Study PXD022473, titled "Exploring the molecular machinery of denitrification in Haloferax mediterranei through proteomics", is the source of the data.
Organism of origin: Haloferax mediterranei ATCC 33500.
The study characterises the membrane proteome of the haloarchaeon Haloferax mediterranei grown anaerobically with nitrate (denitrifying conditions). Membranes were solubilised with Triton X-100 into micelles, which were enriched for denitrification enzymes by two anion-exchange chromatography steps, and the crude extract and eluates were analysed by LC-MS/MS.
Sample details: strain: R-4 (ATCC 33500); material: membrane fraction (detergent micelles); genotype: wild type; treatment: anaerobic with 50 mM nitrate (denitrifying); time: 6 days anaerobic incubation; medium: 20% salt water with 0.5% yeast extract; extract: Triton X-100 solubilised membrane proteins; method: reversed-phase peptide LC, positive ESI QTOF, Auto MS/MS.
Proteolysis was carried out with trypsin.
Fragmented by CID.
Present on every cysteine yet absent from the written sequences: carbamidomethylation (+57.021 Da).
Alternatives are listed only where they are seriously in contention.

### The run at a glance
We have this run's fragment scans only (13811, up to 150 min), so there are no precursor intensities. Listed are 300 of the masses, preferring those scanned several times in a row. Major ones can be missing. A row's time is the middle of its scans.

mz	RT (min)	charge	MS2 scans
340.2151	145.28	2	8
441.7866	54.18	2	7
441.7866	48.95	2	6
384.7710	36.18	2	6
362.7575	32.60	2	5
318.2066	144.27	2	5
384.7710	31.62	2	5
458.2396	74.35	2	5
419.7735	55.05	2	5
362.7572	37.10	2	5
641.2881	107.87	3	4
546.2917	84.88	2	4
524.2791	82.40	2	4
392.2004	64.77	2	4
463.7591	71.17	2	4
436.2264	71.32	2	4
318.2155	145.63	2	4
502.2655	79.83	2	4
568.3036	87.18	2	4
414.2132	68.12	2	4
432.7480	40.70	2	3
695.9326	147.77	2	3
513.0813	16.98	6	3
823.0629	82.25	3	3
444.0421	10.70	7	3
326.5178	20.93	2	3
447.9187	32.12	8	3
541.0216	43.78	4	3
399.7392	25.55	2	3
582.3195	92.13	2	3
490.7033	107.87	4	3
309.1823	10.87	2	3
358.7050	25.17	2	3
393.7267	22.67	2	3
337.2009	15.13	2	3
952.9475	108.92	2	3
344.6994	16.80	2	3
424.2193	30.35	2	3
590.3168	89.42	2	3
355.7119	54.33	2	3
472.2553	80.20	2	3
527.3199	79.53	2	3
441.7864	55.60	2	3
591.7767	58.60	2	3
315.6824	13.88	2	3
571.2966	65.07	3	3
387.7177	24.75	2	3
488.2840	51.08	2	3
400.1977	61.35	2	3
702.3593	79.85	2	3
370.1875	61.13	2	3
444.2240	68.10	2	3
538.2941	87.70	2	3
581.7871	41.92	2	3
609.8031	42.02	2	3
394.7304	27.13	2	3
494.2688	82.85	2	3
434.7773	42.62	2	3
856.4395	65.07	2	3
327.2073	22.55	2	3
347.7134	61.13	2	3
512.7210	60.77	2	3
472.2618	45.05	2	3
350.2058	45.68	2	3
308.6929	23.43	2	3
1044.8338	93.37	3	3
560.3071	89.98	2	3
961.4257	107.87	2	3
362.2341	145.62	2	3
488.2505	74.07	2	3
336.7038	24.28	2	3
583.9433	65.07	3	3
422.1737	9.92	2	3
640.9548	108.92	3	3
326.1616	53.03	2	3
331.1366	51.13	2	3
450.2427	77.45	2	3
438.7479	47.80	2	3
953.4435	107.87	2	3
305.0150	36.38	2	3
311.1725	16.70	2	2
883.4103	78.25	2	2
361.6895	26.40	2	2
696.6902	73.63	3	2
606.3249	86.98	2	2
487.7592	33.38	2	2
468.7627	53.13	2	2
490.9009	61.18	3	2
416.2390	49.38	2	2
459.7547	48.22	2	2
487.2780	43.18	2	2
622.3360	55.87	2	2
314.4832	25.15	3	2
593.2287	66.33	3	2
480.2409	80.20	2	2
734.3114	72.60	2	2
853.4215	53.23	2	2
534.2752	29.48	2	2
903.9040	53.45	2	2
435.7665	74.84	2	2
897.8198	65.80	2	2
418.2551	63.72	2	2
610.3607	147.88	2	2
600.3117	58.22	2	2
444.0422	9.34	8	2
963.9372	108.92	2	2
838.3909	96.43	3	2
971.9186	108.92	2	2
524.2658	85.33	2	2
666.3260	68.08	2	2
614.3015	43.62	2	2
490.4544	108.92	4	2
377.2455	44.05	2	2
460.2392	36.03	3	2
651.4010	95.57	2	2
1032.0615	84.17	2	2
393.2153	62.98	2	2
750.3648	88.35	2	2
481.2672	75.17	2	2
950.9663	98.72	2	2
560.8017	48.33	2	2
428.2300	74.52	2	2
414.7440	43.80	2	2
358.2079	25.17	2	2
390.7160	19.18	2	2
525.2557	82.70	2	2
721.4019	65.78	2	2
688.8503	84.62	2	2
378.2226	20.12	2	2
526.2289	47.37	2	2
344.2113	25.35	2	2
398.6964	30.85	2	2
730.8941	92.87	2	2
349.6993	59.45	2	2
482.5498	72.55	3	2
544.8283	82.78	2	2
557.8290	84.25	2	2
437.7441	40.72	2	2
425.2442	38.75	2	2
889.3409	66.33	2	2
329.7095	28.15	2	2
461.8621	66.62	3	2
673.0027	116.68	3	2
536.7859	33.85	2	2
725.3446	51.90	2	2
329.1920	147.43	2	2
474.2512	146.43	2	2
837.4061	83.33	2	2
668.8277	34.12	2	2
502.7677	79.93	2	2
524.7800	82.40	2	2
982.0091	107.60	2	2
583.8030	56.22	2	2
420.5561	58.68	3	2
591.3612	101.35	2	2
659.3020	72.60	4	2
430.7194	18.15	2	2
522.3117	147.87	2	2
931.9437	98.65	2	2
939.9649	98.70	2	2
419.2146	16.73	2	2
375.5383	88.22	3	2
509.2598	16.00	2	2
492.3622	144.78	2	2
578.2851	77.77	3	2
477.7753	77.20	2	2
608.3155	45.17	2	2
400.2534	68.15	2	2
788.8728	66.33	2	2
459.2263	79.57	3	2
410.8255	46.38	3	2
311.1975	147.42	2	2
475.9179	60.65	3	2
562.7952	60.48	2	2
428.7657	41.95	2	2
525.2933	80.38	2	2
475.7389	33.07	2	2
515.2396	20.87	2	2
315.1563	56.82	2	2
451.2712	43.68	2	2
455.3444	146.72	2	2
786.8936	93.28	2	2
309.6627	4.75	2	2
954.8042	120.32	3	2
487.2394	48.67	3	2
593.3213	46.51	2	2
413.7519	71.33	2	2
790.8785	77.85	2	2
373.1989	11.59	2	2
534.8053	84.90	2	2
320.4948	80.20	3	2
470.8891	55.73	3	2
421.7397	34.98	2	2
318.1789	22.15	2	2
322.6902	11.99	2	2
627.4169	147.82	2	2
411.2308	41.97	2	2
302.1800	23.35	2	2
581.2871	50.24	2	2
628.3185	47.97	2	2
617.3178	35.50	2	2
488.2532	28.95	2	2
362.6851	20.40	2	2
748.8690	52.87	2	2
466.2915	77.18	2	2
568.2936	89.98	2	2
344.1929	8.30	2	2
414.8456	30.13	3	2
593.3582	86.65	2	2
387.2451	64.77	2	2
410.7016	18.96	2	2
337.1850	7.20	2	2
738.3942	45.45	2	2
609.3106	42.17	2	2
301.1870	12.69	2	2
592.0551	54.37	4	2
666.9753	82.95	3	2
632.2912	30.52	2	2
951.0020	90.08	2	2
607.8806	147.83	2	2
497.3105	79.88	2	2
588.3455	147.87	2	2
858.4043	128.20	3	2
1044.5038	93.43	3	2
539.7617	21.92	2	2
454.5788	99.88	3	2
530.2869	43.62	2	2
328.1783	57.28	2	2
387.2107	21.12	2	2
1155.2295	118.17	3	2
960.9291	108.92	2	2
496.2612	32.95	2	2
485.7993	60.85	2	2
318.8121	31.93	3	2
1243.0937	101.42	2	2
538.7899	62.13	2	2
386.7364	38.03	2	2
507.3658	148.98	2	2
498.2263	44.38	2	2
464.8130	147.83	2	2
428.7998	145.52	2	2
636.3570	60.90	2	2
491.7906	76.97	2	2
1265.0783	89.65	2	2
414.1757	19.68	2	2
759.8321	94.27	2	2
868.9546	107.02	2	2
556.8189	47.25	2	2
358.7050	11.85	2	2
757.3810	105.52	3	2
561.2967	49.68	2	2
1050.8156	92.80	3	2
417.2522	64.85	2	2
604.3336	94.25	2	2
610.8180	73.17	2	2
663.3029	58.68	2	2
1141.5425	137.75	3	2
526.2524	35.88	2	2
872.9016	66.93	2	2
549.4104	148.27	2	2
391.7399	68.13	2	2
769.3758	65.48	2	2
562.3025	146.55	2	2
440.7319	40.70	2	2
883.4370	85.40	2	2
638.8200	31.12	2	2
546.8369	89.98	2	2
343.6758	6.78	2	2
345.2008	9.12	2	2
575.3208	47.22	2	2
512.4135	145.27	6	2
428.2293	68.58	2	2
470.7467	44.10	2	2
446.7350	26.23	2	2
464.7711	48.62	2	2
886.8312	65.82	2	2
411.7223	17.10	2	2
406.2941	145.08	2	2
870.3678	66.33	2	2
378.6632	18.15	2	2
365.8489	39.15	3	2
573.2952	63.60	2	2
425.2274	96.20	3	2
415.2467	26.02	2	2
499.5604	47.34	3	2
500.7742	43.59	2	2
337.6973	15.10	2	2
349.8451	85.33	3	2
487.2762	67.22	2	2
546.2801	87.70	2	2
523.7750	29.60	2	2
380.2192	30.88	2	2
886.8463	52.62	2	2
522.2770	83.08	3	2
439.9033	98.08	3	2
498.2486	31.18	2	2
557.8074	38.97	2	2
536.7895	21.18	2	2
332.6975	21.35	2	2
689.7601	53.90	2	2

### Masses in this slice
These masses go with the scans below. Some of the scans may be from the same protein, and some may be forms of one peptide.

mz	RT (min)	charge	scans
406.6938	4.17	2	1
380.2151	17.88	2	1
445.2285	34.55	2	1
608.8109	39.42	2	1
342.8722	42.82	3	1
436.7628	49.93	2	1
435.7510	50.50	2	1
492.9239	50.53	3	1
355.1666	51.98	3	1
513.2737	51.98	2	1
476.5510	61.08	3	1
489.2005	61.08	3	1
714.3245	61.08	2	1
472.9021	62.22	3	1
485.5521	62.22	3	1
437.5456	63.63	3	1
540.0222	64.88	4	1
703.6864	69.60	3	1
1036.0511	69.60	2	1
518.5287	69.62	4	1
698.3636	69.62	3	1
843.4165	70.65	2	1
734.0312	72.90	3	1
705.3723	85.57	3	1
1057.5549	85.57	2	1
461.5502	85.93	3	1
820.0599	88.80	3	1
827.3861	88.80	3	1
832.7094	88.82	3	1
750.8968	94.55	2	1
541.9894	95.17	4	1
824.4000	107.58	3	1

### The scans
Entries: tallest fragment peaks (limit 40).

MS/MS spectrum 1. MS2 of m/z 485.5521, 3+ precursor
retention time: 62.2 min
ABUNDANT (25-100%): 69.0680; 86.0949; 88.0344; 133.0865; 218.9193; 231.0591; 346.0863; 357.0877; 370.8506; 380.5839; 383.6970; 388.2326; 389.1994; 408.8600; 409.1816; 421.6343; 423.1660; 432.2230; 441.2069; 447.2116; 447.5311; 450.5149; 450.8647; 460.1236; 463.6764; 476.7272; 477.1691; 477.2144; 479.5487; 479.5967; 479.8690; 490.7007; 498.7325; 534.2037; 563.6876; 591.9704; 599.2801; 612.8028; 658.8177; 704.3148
Possible peptides: no reliable match

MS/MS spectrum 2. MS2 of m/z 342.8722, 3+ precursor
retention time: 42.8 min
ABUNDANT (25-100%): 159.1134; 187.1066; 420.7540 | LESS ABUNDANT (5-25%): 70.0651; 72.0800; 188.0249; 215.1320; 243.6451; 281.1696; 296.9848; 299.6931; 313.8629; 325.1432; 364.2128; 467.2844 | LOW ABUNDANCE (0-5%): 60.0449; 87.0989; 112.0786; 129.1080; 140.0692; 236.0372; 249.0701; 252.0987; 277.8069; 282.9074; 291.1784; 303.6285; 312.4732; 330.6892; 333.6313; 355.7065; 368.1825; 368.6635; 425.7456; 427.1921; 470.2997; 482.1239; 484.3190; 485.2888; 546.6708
Possible peptides:
  SVLELPGRR (confidence 99%)
Protein: Uncharacterized protein (C439_06385, M0IZP8)
Peaks accounted for:
  485.2888 y4
  299.6931 y5^2+
  364.2128 y6^2+
  420.7540 y7^2+
  470.2997 y8^2+
  313.8629 y8^3+
  187.1066 b2
  467.2844 y4-H2O
  291.1784 y5-NH3^2+
  355.7065 y6-NH3^2+
  60.0449 a1
  159.1134 a2
  70.0651 imm P
  72.0800 imm V

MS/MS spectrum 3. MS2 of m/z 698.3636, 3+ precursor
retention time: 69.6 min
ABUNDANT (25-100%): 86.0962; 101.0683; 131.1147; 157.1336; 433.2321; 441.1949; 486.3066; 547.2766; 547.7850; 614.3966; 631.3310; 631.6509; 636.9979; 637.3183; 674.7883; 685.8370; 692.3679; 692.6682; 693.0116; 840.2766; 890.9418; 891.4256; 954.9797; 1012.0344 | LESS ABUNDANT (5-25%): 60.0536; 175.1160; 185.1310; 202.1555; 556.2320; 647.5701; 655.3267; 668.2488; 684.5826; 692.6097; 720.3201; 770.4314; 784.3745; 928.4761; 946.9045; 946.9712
Possible peptides:
  AIQTLKDDDIDTQLINVR + a sodium ion in place of a proton (+21.982 Da) (site open) (confidence 40%)
Protein: Adhesin (znuA, I3R775), if the peptide is right
Peaks accounted for:
  175.1160 y1
  614.3966 y5
  890.9418 y15^2+
  954.9797 y16^2+
  185.1310 b2
  770.4314 b7
  157.1336 a2
  692.3679 prec-H2O^3+
  86.0962 imm L/I

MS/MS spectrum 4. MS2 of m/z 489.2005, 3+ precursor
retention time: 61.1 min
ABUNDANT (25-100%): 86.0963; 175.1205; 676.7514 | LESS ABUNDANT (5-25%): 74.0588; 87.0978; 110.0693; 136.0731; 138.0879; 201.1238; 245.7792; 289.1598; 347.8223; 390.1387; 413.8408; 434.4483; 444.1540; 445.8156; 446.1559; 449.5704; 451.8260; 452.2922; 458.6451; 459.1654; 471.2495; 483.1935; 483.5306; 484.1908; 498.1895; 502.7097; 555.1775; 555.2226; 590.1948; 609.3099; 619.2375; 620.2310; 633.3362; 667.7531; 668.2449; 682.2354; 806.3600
Possible peptides:
  IDQDYQDIFDR + a calcium ion in place of two protons (+37.947 Da) (site open) (confidence 25%)
Protein: Adhesin (znuA, I3R775), if the peptide is right
Peaks accounted for:
  175.1205 y1
  555.2226 y8^2+
  619.2375 y9^2+
  676.7514 y10^2+
  667.7531 y10-H2O^2+
  668.2449 y10-NH3^2+
  201.1238 a2
  483.1935 prec-H2O^3+
  483.5306 prec-NH3^3+
  86.0963 imm L/I
  136.0731 imm Y

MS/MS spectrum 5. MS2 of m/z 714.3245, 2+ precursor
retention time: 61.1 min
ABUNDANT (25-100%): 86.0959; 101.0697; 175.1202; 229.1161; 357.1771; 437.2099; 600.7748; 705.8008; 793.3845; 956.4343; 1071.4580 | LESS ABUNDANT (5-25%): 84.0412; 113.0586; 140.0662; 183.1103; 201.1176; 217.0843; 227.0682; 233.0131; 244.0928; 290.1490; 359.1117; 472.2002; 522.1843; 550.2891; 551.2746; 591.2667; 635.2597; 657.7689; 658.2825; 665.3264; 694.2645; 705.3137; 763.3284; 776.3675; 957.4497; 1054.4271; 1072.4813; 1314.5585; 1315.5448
Possible peptides:
  IDQDYQDIFDR (confidence 99%)
Protein: Adhesin (znuA, I3R775)
Peaks accounted for:
  175.1202 y1
  290.1490 y2
  437.2099 y3
  550.2891 y4
  665.3264 y5
  793.3845 y6
  956.4343 y7
  1071.4580 y8
  1314.5585 y10
  229.1161 b2
  357.1771 b3
  472.2002 b4
  635.2597 b5
  763.3284 b6
  776.3675 y6-NH3
  1054.4271 y8-NH3
  591.2667 y9-H2O^2+
  705.3137 prec-H2O^2+
  705.8008 prec-NH3^2+
  244.0928 int. DQ
  522.1843 int. DQDY
  86.0959 imm L/I
  101.0697 imm Q

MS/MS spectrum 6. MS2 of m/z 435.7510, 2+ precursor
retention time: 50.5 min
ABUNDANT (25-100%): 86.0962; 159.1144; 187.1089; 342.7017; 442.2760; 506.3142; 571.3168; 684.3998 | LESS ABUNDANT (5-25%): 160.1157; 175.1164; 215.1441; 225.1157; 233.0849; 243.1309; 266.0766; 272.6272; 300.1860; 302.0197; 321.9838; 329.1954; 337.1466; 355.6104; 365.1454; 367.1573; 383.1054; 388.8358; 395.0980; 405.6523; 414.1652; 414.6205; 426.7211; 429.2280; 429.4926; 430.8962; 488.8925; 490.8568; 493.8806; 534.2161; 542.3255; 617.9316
Possible peptides:
  SVLELPGR (confidence 90%)
Protein: Uncharacterized protein (C439_06385, M0IZP8)
Peaks accounted for:
  175.1164 y1
  329.1954 y3
  442.2760 y4
  571.3168 y5
  684.3998 y6
  342.7017 y6^2+
  187.1089 b2
  300.1860 b3
  429.2280 b4
  542.3255 b5
  159.1144 a2
  243.1309 int. LE
  86.0962 imm L/I
  160.1157 a2 iso1

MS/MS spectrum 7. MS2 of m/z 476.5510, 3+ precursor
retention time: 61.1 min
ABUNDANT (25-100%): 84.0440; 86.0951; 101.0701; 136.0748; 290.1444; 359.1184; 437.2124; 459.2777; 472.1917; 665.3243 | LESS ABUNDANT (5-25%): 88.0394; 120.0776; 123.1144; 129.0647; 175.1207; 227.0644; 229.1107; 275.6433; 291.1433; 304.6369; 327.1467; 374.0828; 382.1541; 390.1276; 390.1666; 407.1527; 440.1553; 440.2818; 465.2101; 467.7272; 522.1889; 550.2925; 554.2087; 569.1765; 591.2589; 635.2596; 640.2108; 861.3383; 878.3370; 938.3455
The same neutral mass as scan 5, in a different charge state and at about the same time. The peaks in common include scan 5's b5, y1, y2, y3, y4 and y5.
Possible peptides:
  IDQDYQDIFDR (confidence 99%)
Protein: Adhesin (znuA, I3R775)
Peaks accounted for:
  175.1207 y1
  290.1444 y2
  437.2124 y3
  550.2925 y4
  665.3243 y5
  635.2596 b5
  878.3370 b7
  591.2589 y9-H2O^2+
  861.3383 b7-NH3
  359.1184 int. DQD
  407.1527 int. QDY
  84.0440 imm Q-NH3
  86.0951 imm L/I
  88.0394 imm D
  101.0701 imm Q
  120.0776 imm F
  136.0748 imm Y

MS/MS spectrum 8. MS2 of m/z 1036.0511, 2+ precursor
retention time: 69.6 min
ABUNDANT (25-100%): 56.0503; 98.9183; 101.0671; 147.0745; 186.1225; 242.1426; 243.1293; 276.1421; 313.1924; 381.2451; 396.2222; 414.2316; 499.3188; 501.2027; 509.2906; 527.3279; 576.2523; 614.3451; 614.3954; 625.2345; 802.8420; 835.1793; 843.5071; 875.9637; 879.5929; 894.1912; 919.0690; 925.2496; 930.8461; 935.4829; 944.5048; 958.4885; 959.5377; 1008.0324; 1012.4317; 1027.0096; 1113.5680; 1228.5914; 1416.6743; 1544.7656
Possible peptides:
  AIQTLKDDDIDTQLINVR (confidence 90%)
Protein: Adhesin (znuA, I3R775)
Peaks accounted for:
  614.3954 y5
  843.5071 y7
  1416.6743 y12
  1544.7656 y13
  313.1924 b3
  414.2316 b4
  527.3279 b5
  1113.5680 b10
  1228.5914 b11
  935.4829 y16-NH3^2+
  396.2222 b4-H2O
  499.3188 a5

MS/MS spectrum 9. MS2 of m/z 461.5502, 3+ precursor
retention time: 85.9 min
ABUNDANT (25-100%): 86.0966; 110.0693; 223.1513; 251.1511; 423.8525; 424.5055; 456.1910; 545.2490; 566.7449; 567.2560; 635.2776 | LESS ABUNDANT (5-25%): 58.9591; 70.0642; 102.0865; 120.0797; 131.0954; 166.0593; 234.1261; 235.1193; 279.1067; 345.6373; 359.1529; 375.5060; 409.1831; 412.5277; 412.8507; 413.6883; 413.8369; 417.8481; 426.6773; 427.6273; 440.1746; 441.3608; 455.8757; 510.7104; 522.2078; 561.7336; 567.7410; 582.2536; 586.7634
Possible peptides: no reliable match

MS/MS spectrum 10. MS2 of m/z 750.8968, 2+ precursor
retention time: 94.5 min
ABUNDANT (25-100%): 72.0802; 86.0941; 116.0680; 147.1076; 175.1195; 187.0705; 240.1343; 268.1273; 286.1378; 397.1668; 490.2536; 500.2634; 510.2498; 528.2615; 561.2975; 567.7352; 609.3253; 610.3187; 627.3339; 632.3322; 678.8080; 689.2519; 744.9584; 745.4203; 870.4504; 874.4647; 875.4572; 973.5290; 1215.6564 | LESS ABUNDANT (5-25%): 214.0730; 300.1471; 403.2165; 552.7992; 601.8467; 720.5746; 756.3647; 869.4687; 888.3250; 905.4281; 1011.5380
Possible peptides:
  EGVELVELAASLDR (confidence 99%)
Protein: Adhesin (znuA, I3R775)
Peaks accounted for:
  175.1195 y1
  490.2536 y4
  561.2975 y5
  632.3322 y6
  745.4203 y7
  874.4647 y8
  973.5290 y9
  1215.6564 y11
  187.0705 b2
  286.1378 b3
  528.2615 b5
  627.3339 b6
  756.3647 b7
  869.4687 b8
  1011.5380 b10
  268.1273 b3-H2O
  397.1668 b4-H2O
  510.2498 b5-H2O
  609.3253 b6-H2O
  72.0802 imm V
  86.0941 imm L/I

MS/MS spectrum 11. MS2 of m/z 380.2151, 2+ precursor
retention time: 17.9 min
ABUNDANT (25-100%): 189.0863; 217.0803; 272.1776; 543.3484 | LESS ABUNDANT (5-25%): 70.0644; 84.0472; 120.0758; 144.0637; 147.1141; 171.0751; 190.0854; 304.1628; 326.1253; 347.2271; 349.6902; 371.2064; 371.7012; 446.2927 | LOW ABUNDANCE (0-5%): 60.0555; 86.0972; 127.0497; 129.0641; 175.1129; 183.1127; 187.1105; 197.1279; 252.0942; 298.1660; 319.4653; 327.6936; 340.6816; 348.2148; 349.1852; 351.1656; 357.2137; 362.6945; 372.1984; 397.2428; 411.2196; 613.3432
Possible peptides:
  DTPVTVK (confidence 85%)
Protein: Adhesin (znuA, I3R775)
Peaks accounted for:
  147.1141 y1
  347.2271 y3
  446.2927 y4
  543.3484 y5
  272.1776 y5^2+
  217.0803 b2
  189.0863 a2
  371.2064 prec-H2O^2+
  371.7012 prec-NH3^2+
  197.1279 int. PV
  397.2428 int. PVTV
  70.0644 imm P

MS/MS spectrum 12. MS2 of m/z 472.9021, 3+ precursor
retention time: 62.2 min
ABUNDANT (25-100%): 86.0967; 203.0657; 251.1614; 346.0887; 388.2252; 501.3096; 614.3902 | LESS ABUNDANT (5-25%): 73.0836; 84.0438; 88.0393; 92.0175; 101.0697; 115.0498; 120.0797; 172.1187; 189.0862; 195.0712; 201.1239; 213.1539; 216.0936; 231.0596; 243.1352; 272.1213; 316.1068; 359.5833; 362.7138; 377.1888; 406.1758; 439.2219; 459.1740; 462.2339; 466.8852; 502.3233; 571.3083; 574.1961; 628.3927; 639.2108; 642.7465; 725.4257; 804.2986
Against scan 8, this peptide measures about 654.40 Da lighter. The peaks in common include scan 8's y5. Moved by the same mass: scan 8's b10 to 459.1740 (b4 here), b11 to 574.1961 (b5 here).
Possible peptides:
  DDDIDTQLINVR (confidence 99%)
Protein: Adhesin (znuA, I3R775)
Peaks accounted for:
  388.2252 y3
  501.3096 y4
  251.1614 y4^2+
  614.3902 y5
  231.0596 b2
  346.0887 b3
  459.1740 b4
  574.1961 b5
  725.4257 y6-NH3
  88.0393 a1
  203.0657 a2
  84.0438 imm Q-NH3
  86.0967 imm L/I
  101.0697 imm Q

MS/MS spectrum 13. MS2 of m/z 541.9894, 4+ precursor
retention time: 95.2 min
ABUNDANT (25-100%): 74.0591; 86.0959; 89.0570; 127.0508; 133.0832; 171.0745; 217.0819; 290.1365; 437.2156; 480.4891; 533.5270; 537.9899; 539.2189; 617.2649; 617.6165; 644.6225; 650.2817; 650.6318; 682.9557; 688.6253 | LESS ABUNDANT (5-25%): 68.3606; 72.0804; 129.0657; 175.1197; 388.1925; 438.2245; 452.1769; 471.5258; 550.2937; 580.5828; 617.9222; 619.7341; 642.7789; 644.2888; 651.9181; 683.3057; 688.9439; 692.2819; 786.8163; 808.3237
Possible peptides:
  TDVLDRIDQDYQDIFDR with a calcium ion in place of two protons (+37.947 Da); the site is not settled (confidence 40%)
Protein: Adhesin (znuA, I3R775), if the peptide is right
Peaks accounted for:
  175.1197 y1
  437.2156 y3
  550.2937 y4
  617.2649 y14^3+
  650.2817 y15^3+
  688.6253 y16^3+
  217.0819 b2
  808.3237 b13^2+
  388.1925 y6-H2O^2+
  539.2189 b9-NH3^2+
  74.0591 a1
  72.0804 imm V
  86.0959 imm L/I

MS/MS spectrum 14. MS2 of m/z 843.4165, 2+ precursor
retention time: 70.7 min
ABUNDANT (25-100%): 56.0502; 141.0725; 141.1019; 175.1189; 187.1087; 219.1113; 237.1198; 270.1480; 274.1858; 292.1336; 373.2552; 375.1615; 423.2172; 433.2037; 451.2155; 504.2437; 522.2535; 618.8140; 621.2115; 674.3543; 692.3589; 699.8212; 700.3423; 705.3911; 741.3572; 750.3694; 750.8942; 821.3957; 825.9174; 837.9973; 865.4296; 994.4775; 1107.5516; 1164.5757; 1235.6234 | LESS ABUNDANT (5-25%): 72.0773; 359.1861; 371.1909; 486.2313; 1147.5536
Possible peptides:
  VSTYAGLECANFVVR (confidence 99%)
Protein: Lipoprotein (HFX_2557, I3R7M8)
Peaks accounted for:
  175.1189 y1
  274.1858 y2
  373.2552 y3
  705.3911 y6
  865.4296 y7
  994.4775 y8
  1107.5516 y9
  1164.5757 y10
  1235.6234 y11
  750.3694 y13^2+
  187.1087 b2
  451.2155 b4
  522.2535 b5
  692.3589 b7
  821.3957 b8
  1147.5536 y10-NH3
  741.3572 y13-H2O^2+
  270.1480 b3-H2O
  433.2037 b4-H2O
  504.2437 b5-H2O
  674.3543 b7-H2O
  371.1909 int. AGLE

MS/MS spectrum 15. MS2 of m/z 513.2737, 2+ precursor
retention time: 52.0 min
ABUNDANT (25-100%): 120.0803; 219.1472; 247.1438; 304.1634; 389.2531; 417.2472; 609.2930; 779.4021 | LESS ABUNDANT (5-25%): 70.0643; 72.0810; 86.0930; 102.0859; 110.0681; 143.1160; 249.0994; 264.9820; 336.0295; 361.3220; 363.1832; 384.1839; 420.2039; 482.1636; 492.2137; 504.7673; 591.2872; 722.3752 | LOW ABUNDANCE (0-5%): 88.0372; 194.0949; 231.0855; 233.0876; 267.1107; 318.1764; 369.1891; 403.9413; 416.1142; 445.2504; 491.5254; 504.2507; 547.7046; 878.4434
Possible peptides:
  FVGIPQHEV (confidence 98%)
Protein: Cytochrome C oxidase subunit I (HFX_1737, I3R5D3)
Peaks accounted for:
  384.1839 y3
  609.2930 y5
  722.3752 y6
  779.4021 y7
  247.1438 b2
  304.1634 b3
  417.2472 b4
  591.2872 y5-H2O
  219.1472 a2
  389.2531 a4
  504.7673 prec-NH3^2+
  492.2137 int. PQHE
  70.0643 imm P
  72.0810 imm V
  86.0930 imm L/I
  110.0681 imm H
  120.0803 imm F

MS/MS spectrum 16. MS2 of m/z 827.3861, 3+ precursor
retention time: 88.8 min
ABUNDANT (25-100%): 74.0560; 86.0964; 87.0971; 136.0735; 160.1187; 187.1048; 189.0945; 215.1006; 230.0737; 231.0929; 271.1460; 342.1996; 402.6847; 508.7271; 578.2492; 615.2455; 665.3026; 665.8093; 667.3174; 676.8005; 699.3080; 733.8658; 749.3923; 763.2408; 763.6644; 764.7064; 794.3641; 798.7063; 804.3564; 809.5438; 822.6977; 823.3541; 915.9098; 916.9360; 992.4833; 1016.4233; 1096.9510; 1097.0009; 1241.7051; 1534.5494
Possible peptides:
  TSVDNITEGLVELAPDHEDTFR with a sodium ion in place of a proton (+21.982 Da); the site is not settled (confidence 40%)
Protein: Adhesin (znuA, I3R775), if the peptide is right
Peaks accounted for:
  667.3174 y5
  804.3564 y6
  402.6847 y6^2+
  1016.4233 y8
  508.7271 y8^2+
  665.3026 y11^2+
  1097.0009 y19^2+
  916.9360 y16-H2O^2+
  342.1996 int. LVE
  86.0964 imm L/I
  665.8093 y11^2+ iso1

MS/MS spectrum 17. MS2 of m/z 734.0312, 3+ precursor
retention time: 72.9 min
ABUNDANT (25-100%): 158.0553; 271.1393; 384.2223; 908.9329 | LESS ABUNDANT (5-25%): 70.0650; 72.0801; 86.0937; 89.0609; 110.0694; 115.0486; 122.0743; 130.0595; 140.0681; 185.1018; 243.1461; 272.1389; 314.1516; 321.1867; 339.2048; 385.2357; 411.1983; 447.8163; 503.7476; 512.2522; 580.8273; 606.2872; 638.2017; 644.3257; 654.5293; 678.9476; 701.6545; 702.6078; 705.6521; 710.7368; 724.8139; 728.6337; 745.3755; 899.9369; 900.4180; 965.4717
Possible peptides:
  (carb)-NLIPTGLHGHGWEPDASVTR (confidence 40%)
Protein: Adhesin (znuA, I3R775), if the peptide is right
Peaks accounted for:
  745.3755 y7
  908.9329 y17^2+
  965.4717 y18^2+
  158.0553 b1
  271.1393 b2
  384.2223 b3
  899.9369 y17-H2O^2+
  900.4180 y17-NH3^2+
  130.0595 a1
  243.1461 a2
  70.0650 imm P
  72.0801 imm V
  86.0937 imm L/I
  110.0694 imm H

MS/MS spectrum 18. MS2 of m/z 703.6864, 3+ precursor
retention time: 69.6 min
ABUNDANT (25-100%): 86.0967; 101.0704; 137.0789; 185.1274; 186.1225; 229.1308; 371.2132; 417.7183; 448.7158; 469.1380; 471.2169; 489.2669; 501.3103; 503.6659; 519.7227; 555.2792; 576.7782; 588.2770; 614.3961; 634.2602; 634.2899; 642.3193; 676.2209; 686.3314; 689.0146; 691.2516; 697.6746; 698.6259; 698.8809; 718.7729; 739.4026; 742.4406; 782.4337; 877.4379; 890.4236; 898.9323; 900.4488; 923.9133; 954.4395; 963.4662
Possible peptides:
  AIQTLKDDDIDTQLINVR, carrying a calcium ion in place of two protons (+37.947 Da) at an undetermined site (confidence 40%)
Protein: Adhesin (znuA, I3R775), if the peptide is right
Peaks accounted for:
  501.3103 y4
  614.3961 y5
  898.9323 y15^2+
  185.1274 b2
  519.7227 b9^2+
  890.4236 y15-NH3^2+
  954.4395 y16-NH3^2+
  697.6746 prec-H2O^3+
  86.0967 imm L/I
  101.0704 imm Q

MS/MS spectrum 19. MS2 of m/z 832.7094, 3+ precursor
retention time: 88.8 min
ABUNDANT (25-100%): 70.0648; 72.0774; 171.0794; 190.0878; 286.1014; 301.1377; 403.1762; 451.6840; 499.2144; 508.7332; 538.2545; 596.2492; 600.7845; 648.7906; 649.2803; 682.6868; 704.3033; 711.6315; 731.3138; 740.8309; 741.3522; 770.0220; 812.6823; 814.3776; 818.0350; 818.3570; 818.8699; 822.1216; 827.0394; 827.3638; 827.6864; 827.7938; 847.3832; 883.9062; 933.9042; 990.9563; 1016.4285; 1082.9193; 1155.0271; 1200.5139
Possible peptides:
  TSVDNITEGLVELAPDHEDTFR and a calcium ion in place of two protons (+37.947 Da), position not fixed by the fragments (confidence 40%)
Protein: Adhesin (znuA, I3R775), if the peptide is right
Peaks accounted for:
  538.2545 y4
  1016.4285 y8
  508.7332 y8^2+
  600.7845 y10^2+
  818.8699 y14^2+
  933.9042 y16^2+
  403.1762 b4
  649.2803 y5-H2O
  451.6840 y7-NH3^2+
  171.0794 b2-H2O
  499.2144 b5-H2O
  827.0394 prec-NH3^3+
  70.0648 imm P
  72.0774 imm V

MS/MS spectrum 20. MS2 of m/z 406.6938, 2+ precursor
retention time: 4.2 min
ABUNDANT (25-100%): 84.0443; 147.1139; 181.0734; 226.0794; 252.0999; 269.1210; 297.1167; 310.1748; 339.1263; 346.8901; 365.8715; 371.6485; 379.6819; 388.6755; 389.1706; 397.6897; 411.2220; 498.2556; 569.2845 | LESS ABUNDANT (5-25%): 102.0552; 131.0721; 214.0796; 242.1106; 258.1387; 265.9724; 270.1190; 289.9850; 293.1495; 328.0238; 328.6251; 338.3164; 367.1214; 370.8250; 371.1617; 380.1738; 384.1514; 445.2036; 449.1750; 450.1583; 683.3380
Possible peptides:
  ENASTYK (confidence 99%)
Protein: Adhesin (znuA, I3R775)
Peaks accounted for:
  147.1139 y1
  310.1748 y2
  411.2220 y3
  498.2556 y4
  569.2845 y5
  683.3380 y6
  293.1495 y2-NH3
  226.0794 b2-H2O
  297.1167 b3-H2O
  384.1514 b4-H2O
  102.0552 a1
  397.6897 prec-H2O^2+
  84.0443 imm E-H2O

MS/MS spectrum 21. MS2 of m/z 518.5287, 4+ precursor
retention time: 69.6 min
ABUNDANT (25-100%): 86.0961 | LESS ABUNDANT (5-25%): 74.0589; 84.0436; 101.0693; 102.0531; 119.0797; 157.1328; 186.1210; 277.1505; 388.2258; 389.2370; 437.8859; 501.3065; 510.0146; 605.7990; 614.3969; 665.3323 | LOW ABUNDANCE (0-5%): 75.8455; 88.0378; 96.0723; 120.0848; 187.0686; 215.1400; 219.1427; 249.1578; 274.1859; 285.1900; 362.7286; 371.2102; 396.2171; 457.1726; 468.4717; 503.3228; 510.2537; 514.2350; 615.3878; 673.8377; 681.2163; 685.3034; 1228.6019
Relative to scan 12, the neutral mass is about 654.40 Da heavier. Recurring here: scan 12's y3, y4 and y5. Shifted by that mass: scan 12's b5 to 1228.6019 (b11 here).
Possible peptides:
  AIQTLKDDDIDTQLINVR (confidence 90%)
Protein: Adhesin (znuA, I3R775)
Peaks accounted for:
  274.1859 y2
  388.2258 y3
  501.3065 y4
  614.3969 y5
  1228.6019 b11
  665.3323 b12^2+
  371.2102 y3-NH3
  396.2171 b4-H2O
  605.7990 b11-H2O^2+
  157.1328 a2
  285.1900 a3
  215.1400 int. TL
  74.0589 imm T
  84.0436 imm Q-NH3
  86.0961 imm L/I
  88.0378 imm D
  101.0693 imm Q

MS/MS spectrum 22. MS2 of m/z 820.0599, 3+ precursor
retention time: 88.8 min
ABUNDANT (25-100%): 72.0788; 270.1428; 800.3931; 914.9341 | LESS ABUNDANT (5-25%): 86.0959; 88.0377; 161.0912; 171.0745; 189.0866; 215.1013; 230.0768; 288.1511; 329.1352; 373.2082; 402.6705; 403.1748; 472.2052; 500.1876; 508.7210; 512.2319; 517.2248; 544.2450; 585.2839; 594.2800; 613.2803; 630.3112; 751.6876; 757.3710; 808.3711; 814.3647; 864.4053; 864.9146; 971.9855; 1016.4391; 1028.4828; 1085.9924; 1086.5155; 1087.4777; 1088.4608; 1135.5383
Possible peptides:
  TSVDNITEGLVELAPDHEDTFR (confidence 90%)
Protein: Adhesin (znuA, I3R775)
Peaks accounted for:
  1016.4391 y8
  508.7210 y8^2+
  1087.4777 y9
  544.2450 y9^2+
  864.4053 y15^2+
  914.9341 y16^2+
  1028.4828 y18^2+
  1085.9924 y19^2+
  1135.5383 y20^2+
  189.0866 b2
  288.1511 b3
  403.1748 b4
  517.2248 b5
  630.3112 b6
  171.0745 b2-H2O
  270.1428 b3-H2O
  500.1876 b5-NH3
  613.2803 b6-NH3
  161.0912 a2
  215.1013 int. VD
  230.0768 int. DN
  72.0788 imm V
  86.0959 imm L/I
  88.0377 imm D
  864.9146 y15^2+ iso1

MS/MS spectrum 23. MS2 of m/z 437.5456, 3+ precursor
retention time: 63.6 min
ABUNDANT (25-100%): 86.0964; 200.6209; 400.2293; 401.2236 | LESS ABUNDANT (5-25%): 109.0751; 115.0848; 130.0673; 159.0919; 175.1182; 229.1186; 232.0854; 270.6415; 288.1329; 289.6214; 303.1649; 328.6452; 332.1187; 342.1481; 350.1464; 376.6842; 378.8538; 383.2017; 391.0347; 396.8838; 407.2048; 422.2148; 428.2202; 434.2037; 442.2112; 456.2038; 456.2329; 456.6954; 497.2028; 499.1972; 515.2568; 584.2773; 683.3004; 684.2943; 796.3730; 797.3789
Possible peptides:
  DPHFWLDPQR (confidence 99%)
Protein: Adhesin (znuA, I3R775)
Peaks accounted for:
  175.1182 y1
  400.2293 y3
  200.6209 y3^2+
  515.2568 y4
  350.1464 b3
  683.3004 b5
  342.1481 b5^2+
  796.3730 b6
  456.2038 b7^2+
  383.2017 y3-NH3
  797.3789 y6-NH3
  229.1186 int. LD
  86.0964 imm L/I
  159.0919 imm W

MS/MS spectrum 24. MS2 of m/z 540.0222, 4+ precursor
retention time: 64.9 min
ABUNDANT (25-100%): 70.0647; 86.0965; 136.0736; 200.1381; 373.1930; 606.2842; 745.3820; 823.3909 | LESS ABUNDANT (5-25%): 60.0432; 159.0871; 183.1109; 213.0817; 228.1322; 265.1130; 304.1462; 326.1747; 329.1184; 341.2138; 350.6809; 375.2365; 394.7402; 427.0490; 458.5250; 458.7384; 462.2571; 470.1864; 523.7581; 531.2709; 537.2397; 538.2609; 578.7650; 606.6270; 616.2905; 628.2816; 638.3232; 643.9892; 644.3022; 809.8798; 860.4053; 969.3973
Possible peptides:
  NLIPTGLHGHGWEPDASVTR (confidence 90%)
Protein: Adhesin (znuA, I3R775)
Peaks accounted for:
  375.2365 y3
  462.2571 y4
  745.3820 y7
  373.1930 y7^2+
  809.8798 y15^2+
  860.4053 y16^2+
  606.2842 y17^3+
  643.9892 y18^3+
  228.1322 b2
  341.2138 b3
  200.1381 a2
  60.0432 imm S
  70.0647 imm P
  86.0965 imm L/I

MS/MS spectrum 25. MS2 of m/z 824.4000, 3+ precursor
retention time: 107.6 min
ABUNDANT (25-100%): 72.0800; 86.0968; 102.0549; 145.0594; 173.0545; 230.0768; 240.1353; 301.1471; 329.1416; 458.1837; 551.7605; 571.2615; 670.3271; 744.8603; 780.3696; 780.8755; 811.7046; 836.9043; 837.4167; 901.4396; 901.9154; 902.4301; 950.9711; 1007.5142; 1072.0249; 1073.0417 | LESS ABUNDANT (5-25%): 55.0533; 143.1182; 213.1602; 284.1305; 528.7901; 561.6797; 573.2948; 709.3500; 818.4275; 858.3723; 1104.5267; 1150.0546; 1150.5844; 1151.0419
Possible peptides:
  (carb)-EGVELVELAASLDRDEEGVGQGR (confidence 90%)
Protein: Adhesin (znuA, I3R775)
Peaks accounted for:
  551.7605 y10^2+
  709.3500 y13^2+
  744.8603 y14^2+
  780.3696 y15^2+
  836.9043 y16^2+
  901.4396 y17^2+
  950.9711 y18^2+
  1007.5142 y19^2+
  1072.0249 y20^2+
  1150.0546 y22^2+
  173.0545 b1
  230.0768 b2
  329.1416 b3
  458.1837 b4
  571.2615 b5
  670.3271 b6
  145.0594 a1
  301.1471 a3
  213.1602 int. LV
  72.0800 imm V
  86.0968 imm L/I
  102.0549 imm E
  780.8755 y15^2+ iso1

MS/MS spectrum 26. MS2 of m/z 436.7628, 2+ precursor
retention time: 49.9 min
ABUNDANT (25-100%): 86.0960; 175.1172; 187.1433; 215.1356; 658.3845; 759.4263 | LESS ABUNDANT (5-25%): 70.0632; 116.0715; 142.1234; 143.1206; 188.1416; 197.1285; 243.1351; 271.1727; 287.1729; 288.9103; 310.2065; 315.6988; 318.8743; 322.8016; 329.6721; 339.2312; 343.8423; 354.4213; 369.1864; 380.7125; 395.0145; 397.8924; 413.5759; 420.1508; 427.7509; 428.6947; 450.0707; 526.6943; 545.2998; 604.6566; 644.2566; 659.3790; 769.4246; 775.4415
Possible peptides:
  LTLEQLR (confidence 98%)
Protein: DUF7344 domain-containing protein (HFX_2834, I3R8E5)
Peaks accounted for:
  175.1172 y1
  545.2998 y4
  658.3845 y5
  759.4263 y6
  215.1356 b2
  271.1727 y2-NH3
  197.1285 b2-H2O
  310.2065 b3-H2O
  187.1433 a2
  427.7509 prec-H2O^2+
  86.0960 imm L/I

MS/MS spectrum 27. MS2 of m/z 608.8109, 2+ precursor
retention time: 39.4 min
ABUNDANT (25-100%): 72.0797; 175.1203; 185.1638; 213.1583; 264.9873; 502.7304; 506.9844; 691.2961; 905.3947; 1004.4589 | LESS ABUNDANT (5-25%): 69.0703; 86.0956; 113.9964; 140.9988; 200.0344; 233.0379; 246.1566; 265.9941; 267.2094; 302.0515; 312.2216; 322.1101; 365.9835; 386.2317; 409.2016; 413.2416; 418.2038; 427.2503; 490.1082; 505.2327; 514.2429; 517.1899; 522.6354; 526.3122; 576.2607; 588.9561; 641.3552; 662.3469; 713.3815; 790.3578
Possible peptides:
  IVVDVDASGDAR (confidence 99%)
Protein: Transmembrane glycoprotein / HTH domain protein (HFX_2039, I3R671)
Peaks accounted for:
  175.1203 y1
  246.1566 y2
  418.2038 y4
  505.2327 y5
  576.2607 y6
  691.2961 y7
  790.3578 y8
  905.3947 y9
  1004.4589 y10
  502.7304 y10^2+
  213.1583 b2
  312.2216 b3
  427.2503 b4
  526.3122 b5
  641.3552 b6
  185.1638 a2
  72.0797 imm V
  86.0956 imm L/I

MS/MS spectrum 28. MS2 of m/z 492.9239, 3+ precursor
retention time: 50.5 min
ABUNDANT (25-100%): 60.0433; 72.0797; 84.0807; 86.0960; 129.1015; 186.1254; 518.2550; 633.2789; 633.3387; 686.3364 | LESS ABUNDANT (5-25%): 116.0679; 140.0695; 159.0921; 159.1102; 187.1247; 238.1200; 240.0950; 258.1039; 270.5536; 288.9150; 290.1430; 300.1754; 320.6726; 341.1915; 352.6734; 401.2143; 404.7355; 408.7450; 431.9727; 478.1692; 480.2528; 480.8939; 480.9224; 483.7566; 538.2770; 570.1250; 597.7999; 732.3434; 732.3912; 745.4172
Possible peptides:
  LKLDTSSVDDIDR (confidence 90%)
Protein: Permease (HFX_2117, I3R6E8)
Peaks accounted for:
  290.1430 y2
  518.2550 y4
  633.2789 y5
  732.3434 y6
  745.4172 b7
  480.2528 b9^2+
  60.0433 imm S
  72.0797 imm V
  84.0807 imm K-NH3
  86.0960 imm L/I

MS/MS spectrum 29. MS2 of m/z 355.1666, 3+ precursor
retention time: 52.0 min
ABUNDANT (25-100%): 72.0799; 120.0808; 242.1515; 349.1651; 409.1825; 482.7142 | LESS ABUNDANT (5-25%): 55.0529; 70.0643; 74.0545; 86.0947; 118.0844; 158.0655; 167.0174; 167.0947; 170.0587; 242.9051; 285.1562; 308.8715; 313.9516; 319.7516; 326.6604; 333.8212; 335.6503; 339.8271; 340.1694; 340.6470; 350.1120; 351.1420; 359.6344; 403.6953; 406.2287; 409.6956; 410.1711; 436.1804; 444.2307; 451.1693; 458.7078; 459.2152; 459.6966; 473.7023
Possible peptides: no reliable match

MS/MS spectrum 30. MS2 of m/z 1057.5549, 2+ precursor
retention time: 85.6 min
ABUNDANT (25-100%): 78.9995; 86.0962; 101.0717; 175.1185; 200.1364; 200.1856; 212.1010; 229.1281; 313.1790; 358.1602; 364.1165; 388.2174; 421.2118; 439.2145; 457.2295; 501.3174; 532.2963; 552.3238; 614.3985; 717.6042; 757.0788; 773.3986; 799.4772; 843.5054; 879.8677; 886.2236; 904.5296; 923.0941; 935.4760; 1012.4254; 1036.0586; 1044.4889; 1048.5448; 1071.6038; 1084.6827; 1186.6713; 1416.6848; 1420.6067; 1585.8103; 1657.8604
Possible peptides:
  AIQTLK(carb)DDDIDTQLINVR (confidence 30%)
Protein: Adhesin (znuA, I3R775), if the peptide is right
Peaks accounted for:
  175.1185 y1
  501.3174 y4
  614.3985 y5
  843.5054 y7
  1071.6038 y9
  1416.6848 y12
  1048.5448 prec-H2O^2+
  86.0962 imm L/I
  101.0717 imm Q

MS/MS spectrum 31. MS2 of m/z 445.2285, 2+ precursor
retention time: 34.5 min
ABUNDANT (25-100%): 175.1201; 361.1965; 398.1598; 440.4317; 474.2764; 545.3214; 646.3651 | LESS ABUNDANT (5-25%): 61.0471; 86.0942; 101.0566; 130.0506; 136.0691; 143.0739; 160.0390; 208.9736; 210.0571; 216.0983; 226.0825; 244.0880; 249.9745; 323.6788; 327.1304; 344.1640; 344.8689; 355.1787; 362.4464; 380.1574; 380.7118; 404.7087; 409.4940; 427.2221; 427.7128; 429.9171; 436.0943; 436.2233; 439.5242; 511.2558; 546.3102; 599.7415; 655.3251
Possible peptides:
  ENTAIWR (confidence 99%)
Protein: Transmembrane glycoprotein / HTH domain protein (HFX_2039, I3R671)
Peaks accounted for:
  175.1201 y1
  361.1965 y2
  474.2764 y3
  545.3214 y4
  646.3651 y5
  380.7118 y6^2+
  244.0880 b2
  226.0825 b2-H2O
  327.1304 b3-H2O
  398.1598 b4-H2O
  511.2558 b5-H2O
  216.0983 a2
  436.2233 prec-H2O^2+
  86.0942 imm L/I

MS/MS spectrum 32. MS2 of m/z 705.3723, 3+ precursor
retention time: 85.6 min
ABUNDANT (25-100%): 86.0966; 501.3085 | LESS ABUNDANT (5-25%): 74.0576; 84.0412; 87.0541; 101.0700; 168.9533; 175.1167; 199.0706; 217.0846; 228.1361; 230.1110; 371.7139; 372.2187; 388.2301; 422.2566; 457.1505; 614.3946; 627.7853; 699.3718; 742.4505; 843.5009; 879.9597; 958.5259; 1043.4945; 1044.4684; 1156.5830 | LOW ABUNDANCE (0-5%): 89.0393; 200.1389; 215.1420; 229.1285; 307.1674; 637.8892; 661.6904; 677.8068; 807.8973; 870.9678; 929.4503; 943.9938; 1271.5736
Compared with scan 8, this peptide measures about 43.01 Da heavier. Shared peaks include scan 8's y5 and y7. Shifted by that mass: scan 8's b10 to 1156.5830.
Possible peptides:
  (carb)-AIQTLKDDDIDTQLINVR (confidence 85%)
Protein: Adhesin (znuA, I3R775)
Peaks accounted for:
  175.1167 y1
  388.2301 y3
  501.3085 y4
  614.3946 y5
  742.4505 y6
  843.5009 y7
  422.2566 y7^2+
  958.5259 y8
  879.9597 y15^2+
  943.9938 y16^2+
  228.1361 b2
  1043.4945 b9
  1156.5830 b10
  870.9678 y15-H2O^2+
  627.7853 b11-NH3^2+
  87.0541 a1
  200.1389 a2
  699.3718 prec-H2O^3+
  230.1110 int. QT
  86.0966 imm L/I
  101.0700 imm Q

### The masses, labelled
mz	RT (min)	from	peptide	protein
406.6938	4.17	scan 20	ENASTYK	znuA
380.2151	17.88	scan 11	DTPVTVK	znuA
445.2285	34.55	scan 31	ENTAIWR	Transmembrane glycoprotein / HTH domain protein (I3R671)
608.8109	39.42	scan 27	IVVDVDASGDAR	Transmembrane glycoprotein / HTH domain protein (I3R671)
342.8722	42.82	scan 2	SVLELPGRR	Uncharacterized protein (M0IZP8)
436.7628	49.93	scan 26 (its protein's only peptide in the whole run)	LTLEQLR	DUF7344 domain-containing protein (I3R8E5) (rests on one peptide)
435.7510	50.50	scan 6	SVLELPGR	Uncharacterized protein (M0IZP8)
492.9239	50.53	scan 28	LKLDTSSVDDIDR	Permease (I3R6E8)
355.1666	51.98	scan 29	unassigned	-
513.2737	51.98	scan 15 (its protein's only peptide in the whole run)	FVGIPQHEV	Cytochrome C oxidase subunit I (I3R5D3) (rests on one peptide)
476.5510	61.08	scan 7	IDQDYQDIFDR	znuA
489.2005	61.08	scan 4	IDQDYQDIFDR, carrying a calcium ion in place of two protons (+37.947 Da) at an undetermined site (only a guess)	znuA, if the peptide is right
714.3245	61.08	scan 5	IDQDYQDIFDR	znuA
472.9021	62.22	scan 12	DDDIDTQLINVR	znuA
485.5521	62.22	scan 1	unassigned	-
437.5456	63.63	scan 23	DPHFWLDPQR	znuA
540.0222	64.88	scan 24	NLIPTGLHGHGWEPDASVTR	znuA
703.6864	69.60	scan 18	AIQTLKDDDIDTQLINVR plus a calcium ion in place of two protons (+37.947 Da), site not determined (only a guess)	znuA, if the peptide is right
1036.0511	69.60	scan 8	AIQTLKDDDIDTQLINVR	znuA
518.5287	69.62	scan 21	AIQTLKDDDIDTQLINVR	znuA
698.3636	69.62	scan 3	AIQTLKDDDIDTQLINVR + a sodium ion in place of a proton (+21.982 Da) (site open) (only a guess)	znuA, if the peptide is right
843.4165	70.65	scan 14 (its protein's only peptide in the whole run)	VSTYAGLECANFVVR	Lipoprotein (I3R7M8) (rests on one peptide)
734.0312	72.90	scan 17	(carb)-NLIPTGLHGHGWEPDASVTR (only a guess)	znuA, if the peptide is right
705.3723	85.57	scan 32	(carb)-AIQTLKDDDIDTQLINVR	znuA
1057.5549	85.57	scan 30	AIQTLK(carb)DDDIDTQLINVR (only a guess)	znuA, if the peptide is right
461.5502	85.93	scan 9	unassigned	-
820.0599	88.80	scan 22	TSVDNITEGLVELAPDHEDTFR	znuA
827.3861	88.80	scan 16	TSVDNITEGLVELAPDHEDTFR, carrying a sodium ion in place of a proton (+21.982 Da) at an undetermined site (only a guess)	znuA, if the peptide is right
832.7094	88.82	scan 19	TSVDNITEGLVELAPDHEDTFR and a calcium ion in place of two protons (+37.947 Da), position not fixed by the fragments (only a guess)	znuA, if the peptide is right
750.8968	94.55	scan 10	EGVELVELAASLDR	znuA
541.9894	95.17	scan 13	TDVLDRIDQDYQDIFDR and a calcium ion in place of two protons (+37.947 Da), position not fixed by the fragments (only a guess)	znuA, if the peptide is right
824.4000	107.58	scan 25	(carb)-EGVELVELAASLDRDEEGVGQGR	znuA

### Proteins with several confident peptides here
- Scans 2 and 6: 2 peptides of Uncharacterized protein (C439_06385, M0IZP8). These scans cover residues 2-10 of its 44 residues.
- Scans 5, 7, 8, 10, 11, 12, 20, 21, 22, 23, 24, 25 and 32: 10 peptides of Adhesin (znuA, I3R775). These scans cover residues 72-98, 120-160, 163-172, 175-203 and 210-220 of its 358 residues. Scans 3, 4, 13, 16, 17, 18, 19 and 30 may belong here too.
- Scans 27 and 31: 2 peptides of Transmembrane glycoprotein / HTH domain protein (HFX_2039, I3R671). These scans cover residues 50-61 and 193-199 of its 393 residues.